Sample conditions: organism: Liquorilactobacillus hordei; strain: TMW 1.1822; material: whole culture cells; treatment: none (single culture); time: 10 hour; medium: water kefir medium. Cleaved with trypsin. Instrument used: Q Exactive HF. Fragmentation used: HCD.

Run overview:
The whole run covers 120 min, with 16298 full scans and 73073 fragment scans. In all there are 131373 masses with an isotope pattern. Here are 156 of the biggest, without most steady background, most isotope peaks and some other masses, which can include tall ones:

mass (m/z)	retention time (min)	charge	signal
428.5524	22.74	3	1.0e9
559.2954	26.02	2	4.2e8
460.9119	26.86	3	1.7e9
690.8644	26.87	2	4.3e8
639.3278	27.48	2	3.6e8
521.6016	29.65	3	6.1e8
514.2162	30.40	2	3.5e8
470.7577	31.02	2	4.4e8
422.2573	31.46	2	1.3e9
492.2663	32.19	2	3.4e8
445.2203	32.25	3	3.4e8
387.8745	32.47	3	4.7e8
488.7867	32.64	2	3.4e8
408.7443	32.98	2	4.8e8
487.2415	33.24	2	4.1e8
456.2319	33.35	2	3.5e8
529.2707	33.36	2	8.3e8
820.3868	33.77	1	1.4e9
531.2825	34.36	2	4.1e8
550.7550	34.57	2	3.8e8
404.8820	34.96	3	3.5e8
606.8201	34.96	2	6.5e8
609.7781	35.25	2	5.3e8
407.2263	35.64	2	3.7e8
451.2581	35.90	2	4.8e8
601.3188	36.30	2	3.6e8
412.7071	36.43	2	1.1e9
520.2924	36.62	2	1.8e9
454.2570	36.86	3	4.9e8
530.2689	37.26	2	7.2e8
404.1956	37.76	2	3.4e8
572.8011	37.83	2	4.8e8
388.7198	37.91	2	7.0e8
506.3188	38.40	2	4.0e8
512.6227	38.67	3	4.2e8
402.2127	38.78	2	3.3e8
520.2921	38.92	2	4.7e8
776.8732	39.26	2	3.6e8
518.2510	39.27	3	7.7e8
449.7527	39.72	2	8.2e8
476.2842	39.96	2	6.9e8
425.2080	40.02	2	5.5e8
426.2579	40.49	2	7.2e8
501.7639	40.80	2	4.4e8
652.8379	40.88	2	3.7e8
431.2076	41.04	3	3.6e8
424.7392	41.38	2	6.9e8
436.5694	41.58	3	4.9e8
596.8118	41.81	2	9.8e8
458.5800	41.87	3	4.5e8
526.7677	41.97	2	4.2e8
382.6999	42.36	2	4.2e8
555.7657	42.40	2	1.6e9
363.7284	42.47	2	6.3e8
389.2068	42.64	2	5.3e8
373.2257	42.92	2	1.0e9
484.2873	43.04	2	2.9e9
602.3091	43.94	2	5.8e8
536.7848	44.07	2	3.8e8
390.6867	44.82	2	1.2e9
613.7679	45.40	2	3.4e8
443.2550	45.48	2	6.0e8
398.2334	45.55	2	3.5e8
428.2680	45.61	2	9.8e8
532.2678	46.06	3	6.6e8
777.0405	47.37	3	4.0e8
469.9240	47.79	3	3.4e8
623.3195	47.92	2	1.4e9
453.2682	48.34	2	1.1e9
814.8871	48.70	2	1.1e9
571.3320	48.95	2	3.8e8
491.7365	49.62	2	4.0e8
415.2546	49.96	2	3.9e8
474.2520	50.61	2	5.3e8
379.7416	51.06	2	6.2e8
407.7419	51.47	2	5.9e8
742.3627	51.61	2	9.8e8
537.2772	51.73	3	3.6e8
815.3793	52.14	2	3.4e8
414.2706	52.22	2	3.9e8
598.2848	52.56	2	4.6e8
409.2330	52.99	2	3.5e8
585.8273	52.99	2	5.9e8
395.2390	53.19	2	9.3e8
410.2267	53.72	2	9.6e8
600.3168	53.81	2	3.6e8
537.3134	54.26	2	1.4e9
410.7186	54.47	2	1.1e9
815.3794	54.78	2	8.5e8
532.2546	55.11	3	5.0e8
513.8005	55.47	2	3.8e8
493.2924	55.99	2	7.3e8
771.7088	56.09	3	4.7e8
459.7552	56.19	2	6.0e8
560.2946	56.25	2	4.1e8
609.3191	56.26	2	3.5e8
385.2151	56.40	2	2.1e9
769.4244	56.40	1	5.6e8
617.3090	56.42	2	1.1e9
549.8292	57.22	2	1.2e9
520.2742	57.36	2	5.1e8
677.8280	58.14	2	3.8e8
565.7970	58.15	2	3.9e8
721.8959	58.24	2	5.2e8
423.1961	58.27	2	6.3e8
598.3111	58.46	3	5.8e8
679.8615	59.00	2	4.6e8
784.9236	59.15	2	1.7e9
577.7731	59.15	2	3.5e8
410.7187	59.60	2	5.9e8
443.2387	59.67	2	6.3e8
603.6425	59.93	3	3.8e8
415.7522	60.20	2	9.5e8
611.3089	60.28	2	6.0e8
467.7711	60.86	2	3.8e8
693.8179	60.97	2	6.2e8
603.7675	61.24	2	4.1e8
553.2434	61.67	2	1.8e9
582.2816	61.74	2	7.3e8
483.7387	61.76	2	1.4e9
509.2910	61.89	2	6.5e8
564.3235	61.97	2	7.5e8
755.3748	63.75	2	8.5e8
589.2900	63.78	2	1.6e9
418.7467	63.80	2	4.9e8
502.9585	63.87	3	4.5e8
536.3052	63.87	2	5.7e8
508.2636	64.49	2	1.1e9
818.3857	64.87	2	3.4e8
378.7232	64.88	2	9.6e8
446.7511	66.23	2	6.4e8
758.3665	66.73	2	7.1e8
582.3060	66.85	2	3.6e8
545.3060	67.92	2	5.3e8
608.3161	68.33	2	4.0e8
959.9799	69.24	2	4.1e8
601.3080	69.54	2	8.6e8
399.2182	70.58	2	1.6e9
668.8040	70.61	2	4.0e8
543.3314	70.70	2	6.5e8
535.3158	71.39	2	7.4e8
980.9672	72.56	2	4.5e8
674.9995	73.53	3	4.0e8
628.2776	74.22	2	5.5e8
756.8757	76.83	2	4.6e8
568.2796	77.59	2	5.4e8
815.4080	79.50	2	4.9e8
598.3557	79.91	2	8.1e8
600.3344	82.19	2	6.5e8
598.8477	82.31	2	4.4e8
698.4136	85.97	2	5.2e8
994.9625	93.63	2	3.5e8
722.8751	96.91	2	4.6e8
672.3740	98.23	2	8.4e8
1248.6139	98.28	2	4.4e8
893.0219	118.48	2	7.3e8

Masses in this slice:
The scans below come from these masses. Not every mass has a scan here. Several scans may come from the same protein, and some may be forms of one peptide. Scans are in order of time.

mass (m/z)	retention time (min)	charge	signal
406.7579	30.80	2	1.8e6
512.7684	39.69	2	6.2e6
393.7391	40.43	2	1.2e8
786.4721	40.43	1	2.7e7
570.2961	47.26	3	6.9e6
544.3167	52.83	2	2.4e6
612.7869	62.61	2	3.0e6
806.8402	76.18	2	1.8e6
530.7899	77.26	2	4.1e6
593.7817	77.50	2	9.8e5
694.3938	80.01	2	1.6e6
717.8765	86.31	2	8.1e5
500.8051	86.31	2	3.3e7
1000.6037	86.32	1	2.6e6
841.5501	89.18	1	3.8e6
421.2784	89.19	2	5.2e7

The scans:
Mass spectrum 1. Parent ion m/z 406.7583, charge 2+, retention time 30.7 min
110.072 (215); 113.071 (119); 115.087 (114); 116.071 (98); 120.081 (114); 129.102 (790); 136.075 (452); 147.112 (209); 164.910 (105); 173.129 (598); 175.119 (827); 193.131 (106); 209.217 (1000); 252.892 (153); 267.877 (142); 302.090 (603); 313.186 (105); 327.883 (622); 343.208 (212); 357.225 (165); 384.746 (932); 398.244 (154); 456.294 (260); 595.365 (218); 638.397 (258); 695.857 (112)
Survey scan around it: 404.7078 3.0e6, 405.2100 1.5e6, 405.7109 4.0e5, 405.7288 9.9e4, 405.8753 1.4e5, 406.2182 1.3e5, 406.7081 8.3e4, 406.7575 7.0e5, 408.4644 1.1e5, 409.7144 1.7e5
ID: TVRIPAR [30%]
Annotated peaks: 175.12 (y1), 343.21 (y3), 456.29 (y4), 357.23 (b3), 638.40 (b6), 595.37 (y5-NH3), 173.13 (a2), 398.24 (precursor-NH3++)

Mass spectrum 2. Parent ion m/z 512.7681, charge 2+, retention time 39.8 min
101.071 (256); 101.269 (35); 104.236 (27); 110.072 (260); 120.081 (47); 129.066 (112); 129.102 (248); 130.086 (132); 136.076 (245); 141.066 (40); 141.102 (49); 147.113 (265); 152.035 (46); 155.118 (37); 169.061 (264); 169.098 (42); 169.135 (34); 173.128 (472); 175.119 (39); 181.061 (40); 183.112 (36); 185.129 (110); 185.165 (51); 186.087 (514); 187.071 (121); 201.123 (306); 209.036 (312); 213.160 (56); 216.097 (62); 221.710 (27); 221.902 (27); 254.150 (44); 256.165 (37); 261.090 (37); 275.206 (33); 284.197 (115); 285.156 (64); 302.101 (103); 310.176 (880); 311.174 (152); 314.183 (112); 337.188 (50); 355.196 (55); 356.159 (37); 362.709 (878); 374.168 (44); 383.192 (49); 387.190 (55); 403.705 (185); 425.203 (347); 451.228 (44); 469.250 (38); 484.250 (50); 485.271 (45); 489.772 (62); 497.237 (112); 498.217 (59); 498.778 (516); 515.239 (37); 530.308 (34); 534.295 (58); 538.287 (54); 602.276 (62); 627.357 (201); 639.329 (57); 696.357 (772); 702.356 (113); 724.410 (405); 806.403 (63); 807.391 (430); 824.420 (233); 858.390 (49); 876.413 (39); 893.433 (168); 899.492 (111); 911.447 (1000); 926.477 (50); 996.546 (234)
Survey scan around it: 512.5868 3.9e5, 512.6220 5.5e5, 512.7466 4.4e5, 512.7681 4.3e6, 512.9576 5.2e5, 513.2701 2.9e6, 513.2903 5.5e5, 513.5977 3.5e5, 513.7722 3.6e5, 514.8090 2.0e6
ID: ISQGTIDYK [99%]
Annotated peaks: 147.11 (y1), 310.18 (y2), 425.20 (y3), 538.29 (y4), 639.33 (y5), 696.36 (y6), 824.42 (y7), 911.45 (y8), 201.12 (b2), 129.10 (y1-H2O), 130.09 (y1-NH3), 806.40 (y7-H2O), 807.39 (y7-NH3), 403.71 (y7-H2O++), 893.43 (y8-H2O), 183.11 (b2-H2O), 311.17 (b3-H2O), 173.13 (a2), 186.09 (int(QG)), 216.10 (int(SQ)), 374.17 (int(SQGT)), 387.19 (int(GTID)), 101.07 (imm. Q), 136.08 (imm. Y)

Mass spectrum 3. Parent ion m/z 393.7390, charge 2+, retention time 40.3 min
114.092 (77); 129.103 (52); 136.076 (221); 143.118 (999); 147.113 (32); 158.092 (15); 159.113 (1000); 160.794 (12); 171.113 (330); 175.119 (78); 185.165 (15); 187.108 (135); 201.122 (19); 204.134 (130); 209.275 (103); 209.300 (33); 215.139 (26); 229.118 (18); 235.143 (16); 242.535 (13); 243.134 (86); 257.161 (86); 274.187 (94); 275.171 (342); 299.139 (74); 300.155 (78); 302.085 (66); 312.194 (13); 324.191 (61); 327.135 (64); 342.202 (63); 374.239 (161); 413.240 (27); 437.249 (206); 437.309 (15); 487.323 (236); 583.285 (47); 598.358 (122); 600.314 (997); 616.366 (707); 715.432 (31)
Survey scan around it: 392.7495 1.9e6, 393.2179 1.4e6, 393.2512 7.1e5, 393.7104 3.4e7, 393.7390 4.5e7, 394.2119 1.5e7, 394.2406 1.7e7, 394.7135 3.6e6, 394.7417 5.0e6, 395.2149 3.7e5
ID: GIELVQK [99%]
Annotated peaks: 147.11 (y1), 275.17 (y2), 374.24 (y3), 487.32 (y4), 616.37 (y5), 171.11 (b2), 300.16 (b3), 413.24 (b4), 129.10 (y1-H2O), 257.16 (y2-H2O), 598.36 (y5-H2O), 143.12 (a2), 215.14 (int(IE-CO)), 243.13 (int(IE)), 324.19 (int(ELV-H2O)), 342.20 (int(ELV))

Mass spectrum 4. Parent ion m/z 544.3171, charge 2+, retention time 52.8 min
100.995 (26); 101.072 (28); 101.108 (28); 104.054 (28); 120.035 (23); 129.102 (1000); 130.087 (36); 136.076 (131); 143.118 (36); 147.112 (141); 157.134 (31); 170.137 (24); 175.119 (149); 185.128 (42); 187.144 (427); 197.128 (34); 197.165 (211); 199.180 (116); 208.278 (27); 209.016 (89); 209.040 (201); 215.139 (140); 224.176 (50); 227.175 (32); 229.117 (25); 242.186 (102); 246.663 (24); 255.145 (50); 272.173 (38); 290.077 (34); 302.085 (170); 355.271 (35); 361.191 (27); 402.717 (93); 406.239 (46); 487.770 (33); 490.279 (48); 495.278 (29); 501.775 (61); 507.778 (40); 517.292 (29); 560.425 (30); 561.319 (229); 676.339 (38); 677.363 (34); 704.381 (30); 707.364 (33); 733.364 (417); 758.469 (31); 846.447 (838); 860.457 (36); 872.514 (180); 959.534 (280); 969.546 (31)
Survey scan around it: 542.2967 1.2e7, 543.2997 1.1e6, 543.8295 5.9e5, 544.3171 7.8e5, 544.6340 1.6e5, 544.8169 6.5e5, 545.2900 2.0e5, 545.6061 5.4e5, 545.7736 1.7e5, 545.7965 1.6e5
ID: KIIGDAFAPR [99%]
Annotated peaks: 175.12 (y1), 272.17 (y2), 490.28 (y4), 561.32 (y5), 676.34 (y6), 733.36 (y7), 846.45 (y8), 959.53 (y9), 242.19 (b2), 355.27 (b3), 255.15 (y2-NH3), 224.18 (b2-H2O), 101.11 (a1)

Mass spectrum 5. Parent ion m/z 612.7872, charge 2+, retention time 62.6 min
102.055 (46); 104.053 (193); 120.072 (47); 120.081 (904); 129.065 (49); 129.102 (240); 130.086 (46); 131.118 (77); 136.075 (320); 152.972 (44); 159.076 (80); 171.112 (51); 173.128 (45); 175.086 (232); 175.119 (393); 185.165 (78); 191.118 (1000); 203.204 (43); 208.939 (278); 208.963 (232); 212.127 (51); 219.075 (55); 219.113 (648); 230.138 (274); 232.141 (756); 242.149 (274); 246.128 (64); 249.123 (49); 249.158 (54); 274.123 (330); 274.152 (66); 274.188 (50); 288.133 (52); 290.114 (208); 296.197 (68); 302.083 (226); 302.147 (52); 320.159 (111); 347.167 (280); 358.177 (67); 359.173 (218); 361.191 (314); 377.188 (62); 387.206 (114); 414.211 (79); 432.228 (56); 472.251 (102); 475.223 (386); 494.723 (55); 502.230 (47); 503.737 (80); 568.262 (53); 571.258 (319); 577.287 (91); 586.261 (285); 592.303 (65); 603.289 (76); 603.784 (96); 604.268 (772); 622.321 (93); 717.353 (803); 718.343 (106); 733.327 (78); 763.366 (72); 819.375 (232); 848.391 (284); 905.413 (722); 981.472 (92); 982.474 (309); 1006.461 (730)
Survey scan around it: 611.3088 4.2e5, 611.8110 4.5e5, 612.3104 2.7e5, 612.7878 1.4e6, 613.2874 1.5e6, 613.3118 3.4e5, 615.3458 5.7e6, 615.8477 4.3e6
ID: AFTGMLEQN[Deamidated]GR [99%]
Annotated peaks: 175.12 (y1), 232.14 (y2), 347.17 (y3), 475.22 (y4), 604.27 (y5), 717.35 (y6), 848.39 (y7), 905.41 (y8), 1006.46 (y9), 503.74 (y9++), 219.11 (b2), 320.16 (b3), 586.26 (y5-H2O), 568.26 (y10-H2O++), 302.15 (b3-H2O), 603.29 (b6-H2O), 191.12 (a2), 603.78 (precursor-H2O++), 159.08 (int(TG)), 249.12 (int(FT)), 290.11 (int(TGM)), 502.23 (int(MLEQ)), 102.06 (imm. E), 104.05 (imm. M), 120.08 (imm. F)

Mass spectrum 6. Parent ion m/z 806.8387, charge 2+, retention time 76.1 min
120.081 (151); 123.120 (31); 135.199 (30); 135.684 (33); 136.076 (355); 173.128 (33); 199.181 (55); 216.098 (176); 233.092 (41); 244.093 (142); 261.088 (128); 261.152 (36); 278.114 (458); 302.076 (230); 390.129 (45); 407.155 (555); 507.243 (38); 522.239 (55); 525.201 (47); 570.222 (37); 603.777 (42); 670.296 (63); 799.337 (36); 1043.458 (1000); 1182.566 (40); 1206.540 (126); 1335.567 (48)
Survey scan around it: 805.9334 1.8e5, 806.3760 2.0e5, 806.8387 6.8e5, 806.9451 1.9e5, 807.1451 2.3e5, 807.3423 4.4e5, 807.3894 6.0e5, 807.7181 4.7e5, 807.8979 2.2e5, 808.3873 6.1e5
ID: YNEYPFEYSGGMR [99%]
Annotated peaks: 507.24 (y5), 670.30 (y6), 799.34 (y7), 1043.46 (y9), 522.24 (y9++), 1206.54 (y10), 603.78 (y10++), 1335.57 (y11), 278.11 (b2), 407.16 (b3), 570.22 (b4), 261.09 (b2-NH3), 390.13 (b3-NH3), 216.10 (int(NE-CO)), 244.09 (int(NE)), 120.08 (imm. F), 136.08 (imm. Y)

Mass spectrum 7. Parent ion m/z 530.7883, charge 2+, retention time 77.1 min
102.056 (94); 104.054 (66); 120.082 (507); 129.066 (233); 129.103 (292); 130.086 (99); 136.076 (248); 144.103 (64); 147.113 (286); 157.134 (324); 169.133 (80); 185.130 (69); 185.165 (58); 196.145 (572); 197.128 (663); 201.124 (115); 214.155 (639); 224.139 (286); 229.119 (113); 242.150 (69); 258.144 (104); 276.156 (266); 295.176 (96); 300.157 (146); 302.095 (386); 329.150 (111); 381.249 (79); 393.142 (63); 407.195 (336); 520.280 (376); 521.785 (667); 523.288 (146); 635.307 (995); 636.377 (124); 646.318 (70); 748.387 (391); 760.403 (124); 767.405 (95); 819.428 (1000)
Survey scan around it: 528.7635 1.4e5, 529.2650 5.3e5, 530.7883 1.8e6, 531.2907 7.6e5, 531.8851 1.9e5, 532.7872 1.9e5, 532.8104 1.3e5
ID: QIAIDLMEK [99%]
Annotated peaks: 147.11 (y1), 276.16 (y2), 407.20 (y3), 520.28 (y4), 635.31 (y5), 748.39 (y6), 819.43 (y7), 242.15 (b2), 129.10 (y1-H2O), 130.09 (y1-NH3), 258.14 (y2-H2O), 224.14 (b2-H2O), 295.18 (b3-H2O), 523.29 (b5-H2O), 636.38 (b6-H2O), 767.41 (b7-H2O), 214.16 (a2), 521.79 (precursor-H2O++), 157.13 (int(IA-CO)), 185.13 (int(IA)), 201.12 (int(ID-CO)), 229.12 (int(ID)), 300.16 (int(AID)), 102.06 (imm. E), 104.05 (imm. M)

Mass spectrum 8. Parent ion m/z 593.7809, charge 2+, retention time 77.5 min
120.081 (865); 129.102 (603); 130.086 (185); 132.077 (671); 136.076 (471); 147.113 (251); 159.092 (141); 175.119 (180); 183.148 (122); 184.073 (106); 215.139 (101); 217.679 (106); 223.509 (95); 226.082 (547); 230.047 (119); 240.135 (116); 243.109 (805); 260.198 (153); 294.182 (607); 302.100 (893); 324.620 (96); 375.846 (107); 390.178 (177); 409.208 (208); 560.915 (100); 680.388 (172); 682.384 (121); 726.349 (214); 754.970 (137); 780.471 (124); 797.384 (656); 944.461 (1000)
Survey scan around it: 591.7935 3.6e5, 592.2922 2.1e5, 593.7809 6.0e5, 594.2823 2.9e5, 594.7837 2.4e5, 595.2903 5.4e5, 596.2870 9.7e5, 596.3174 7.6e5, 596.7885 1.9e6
ID: NQFAMSVDFK [99%]
Annotated peaks: 147.11 (y1), 294.18 (y2), 409.21 (y3), 726.35 (y6), 797.38 (y7), 944.46 (y8), 243.11 (b2), 390.18 (b3), 129.10 (y1-H2O), 130.09 (y1-NH3), 226.08 (b2-NH3), 120.08 (imm. F)

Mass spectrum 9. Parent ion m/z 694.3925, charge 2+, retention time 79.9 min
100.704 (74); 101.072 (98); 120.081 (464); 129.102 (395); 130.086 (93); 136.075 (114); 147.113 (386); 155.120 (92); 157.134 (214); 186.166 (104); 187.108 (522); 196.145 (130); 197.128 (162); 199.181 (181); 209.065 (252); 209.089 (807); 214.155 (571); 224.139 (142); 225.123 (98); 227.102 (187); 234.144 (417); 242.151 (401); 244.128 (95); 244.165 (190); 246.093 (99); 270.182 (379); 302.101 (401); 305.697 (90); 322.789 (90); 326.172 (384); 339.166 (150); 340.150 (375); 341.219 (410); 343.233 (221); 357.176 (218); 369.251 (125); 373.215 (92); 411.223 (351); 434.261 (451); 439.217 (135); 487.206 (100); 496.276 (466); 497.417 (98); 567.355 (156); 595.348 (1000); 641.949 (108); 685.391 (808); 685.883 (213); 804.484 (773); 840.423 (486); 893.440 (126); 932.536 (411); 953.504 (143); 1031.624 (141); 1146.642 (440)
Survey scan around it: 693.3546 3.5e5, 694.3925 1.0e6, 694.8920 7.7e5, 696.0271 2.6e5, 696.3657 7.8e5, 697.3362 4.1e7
ID: QLDVQSGIISISK [99%]
Annotated peaks: 147.11 (y1), 234.14 (y2), 434.26 (y4), 804.48 (y8), 932.54 (y9), 1031.62 (y10), 1146.64 (y11), 242.15 (b2), 357.18 (b3), 129.10 (y1-H2O), 130.09 (y1-NH3), 224.14 (b2-H2O), 225.12 (b2-NH3), 339.17 (b3-H2O), 340.15 (b3-NH3), 439.22 (b4-NH3), 101.07 (a1), 214.16 (a2), 685.39 (precursor-H2O++), 685.88 (precursor-NH3++)

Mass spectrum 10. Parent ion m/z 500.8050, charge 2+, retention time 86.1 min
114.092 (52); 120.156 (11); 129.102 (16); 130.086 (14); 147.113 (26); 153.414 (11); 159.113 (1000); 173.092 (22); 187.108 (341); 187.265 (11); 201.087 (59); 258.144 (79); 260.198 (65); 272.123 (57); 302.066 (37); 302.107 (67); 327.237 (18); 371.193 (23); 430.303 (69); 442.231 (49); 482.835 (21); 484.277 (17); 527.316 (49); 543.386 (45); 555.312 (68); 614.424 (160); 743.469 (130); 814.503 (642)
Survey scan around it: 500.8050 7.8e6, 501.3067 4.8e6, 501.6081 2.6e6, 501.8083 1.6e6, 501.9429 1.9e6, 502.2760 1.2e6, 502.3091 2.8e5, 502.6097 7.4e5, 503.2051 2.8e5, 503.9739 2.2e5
ID: SVAEALGILK [99%]
Annotated peaks: 147.11 (y1), 260.20 (y2), 430.30 (y4), 543.39 (y5), 614.42 (y6), 743.47 (y7), 814.50 (y8), 187.11 (b2), 258.14 (b3), 129.10 (y1-H2O), 130.09 (y1-NH3), 159.11 (a2), 173.09 (int(AE-CO)), 201.09 (int(AE)), 272.12 (int(AEA)), 371.19 (int(VAEA))

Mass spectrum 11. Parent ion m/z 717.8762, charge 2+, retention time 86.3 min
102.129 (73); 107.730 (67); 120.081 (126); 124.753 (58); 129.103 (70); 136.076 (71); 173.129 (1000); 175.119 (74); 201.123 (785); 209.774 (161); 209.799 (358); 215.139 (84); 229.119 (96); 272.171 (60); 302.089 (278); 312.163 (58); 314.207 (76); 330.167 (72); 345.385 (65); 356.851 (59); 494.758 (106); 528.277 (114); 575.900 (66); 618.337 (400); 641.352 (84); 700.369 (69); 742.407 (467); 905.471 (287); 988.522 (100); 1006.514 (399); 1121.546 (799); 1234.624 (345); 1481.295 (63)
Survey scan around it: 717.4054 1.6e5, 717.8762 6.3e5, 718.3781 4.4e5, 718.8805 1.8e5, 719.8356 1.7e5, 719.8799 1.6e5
ID: ISLRSSSM[Oxidation]REPR [35%]
Annotated peaks: 175.12 (y1), 272.17 (y2), 1121.55 (y9), 1234.62 (y10), 201.12 (b2), 314.21 (b3), 173.13 (a2)

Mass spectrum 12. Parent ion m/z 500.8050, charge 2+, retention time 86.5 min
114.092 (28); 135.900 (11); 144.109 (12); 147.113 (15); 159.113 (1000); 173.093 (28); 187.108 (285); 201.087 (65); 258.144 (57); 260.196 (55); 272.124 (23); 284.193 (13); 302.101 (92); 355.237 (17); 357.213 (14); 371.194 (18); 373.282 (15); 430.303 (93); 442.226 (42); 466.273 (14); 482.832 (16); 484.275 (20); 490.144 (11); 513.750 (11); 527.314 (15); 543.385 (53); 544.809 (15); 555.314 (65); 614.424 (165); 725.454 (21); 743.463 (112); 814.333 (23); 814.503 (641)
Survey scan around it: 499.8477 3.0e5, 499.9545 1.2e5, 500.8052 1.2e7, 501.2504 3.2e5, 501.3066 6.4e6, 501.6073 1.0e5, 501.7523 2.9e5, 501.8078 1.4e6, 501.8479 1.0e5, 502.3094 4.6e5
The same precursor as scan 10 and at about the same time. Recurring here: that scan's b3, y1, y2, y4, y5, y6, y7 and y8.
ID: SVAEALGILK [99%]
Annotated peaks: 147.11 (y1), 260.20 (y2), 373.28 (y3), 430.30 (y4), 543.39 (y5), 614.42 (y6), 743.46 (y7), 814.50 (y8), 187.11 (b2), 258.14 (b3), 725.45 (y7-H2O), 159.11 (a2), 173.09 (int(AE-CO)), 201.09 (int(AE)), 272.12 (int(AEA)), 371.19 (int(VAEA))

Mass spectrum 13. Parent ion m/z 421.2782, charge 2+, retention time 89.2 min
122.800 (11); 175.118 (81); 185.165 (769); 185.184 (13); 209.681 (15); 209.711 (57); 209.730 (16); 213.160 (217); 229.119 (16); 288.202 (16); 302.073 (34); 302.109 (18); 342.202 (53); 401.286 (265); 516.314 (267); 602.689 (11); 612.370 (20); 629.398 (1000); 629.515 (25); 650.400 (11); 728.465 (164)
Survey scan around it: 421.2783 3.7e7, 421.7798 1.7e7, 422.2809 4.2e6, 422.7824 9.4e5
ID: LVIDLIR [99%]
Annotated peaks: 175.12 (y1), 288.20 (y2), 401.29 (y3), 516.31 (y4), 629.40 (y5), 728.47 (y6), 213.16 (b2), 612.37 (y5-NH3), 185.17 (a2), 229.12 (int(ID)), 342.20 (int(IDL))

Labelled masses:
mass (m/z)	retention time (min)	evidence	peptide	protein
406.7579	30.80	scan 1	TVRIPAR (only a guess)	rplV, if the peptide is right
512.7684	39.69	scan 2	ISQGTIDYK	Oligopeptide transport ATP-binding protein AmiE (A0A3S6QXI9)
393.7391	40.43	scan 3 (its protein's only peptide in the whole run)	GIELVQK	VPS4 (rests on one peptide)
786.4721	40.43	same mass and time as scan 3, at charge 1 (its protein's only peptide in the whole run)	GIELVQK	VPS4 (rests on one peptide)
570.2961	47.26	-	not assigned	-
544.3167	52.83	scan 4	KIIGDAFAPR	Oligopeptide transport ATP-binding protein AmiE (A0A3S6QXI9)
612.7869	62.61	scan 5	AFTGMLEQN[Deamidated]GR	Oligopeptide transport ATP-binding protein AmiE (A0A3S6QXI9)
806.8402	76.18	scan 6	YNEYPFEYSGGMR	Oligopeptide transport ATP-binding protein AmiE (A0A3S6QXI9)
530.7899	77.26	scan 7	QIAIDLMEK	Oligopeptide transport ATP-binding protein AmiE (A0A3S6QXI9)
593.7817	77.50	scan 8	NQFAMSVDFK	Oligopeptide transport ATP-binding protein AmiE (A0A3S6QXI9)
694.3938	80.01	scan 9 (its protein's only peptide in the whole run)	QLDVQSGIISISK	UPF0397 protein BSQ49_04520 (A0A3S6QNG3) (rests on one peptide)
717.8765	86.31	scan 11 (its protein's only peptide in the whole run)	ISLRSSSM[Oxidation]REPR (only a guess)	ART3, if the peptide is right (rests on one peptide)
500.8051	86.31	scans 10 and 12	SVAEALGILK	rplV
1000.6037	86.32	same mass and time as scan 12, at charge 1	SVAEALGILK	rplV
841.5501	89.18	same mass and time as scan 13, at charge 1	LVIDLIR	rplV
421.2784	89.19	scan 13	LVIDLIR	rplV

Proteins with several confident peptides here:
- Scans 2, 4, 5, 6, 7 and 8: 6 peptides of Oligopeptide transport ATP-binding protein AmiE (BSQ49_05405, A0A3S6QXI9, Liquorilactobacillus hordei). These scans cover residues 55-74, 133-141, 151-163 and 284-303 of its 349 residues.
- Scans 10, 12 and 13: 2 peptides of Large ribosomal subunit protein uL22 (rplV, A0A3Q8CB19, Liquorilactobacillus hordei). These scans cover residues 24-30 and 33-42 of its 115 residues. Scan 1 may belong here too.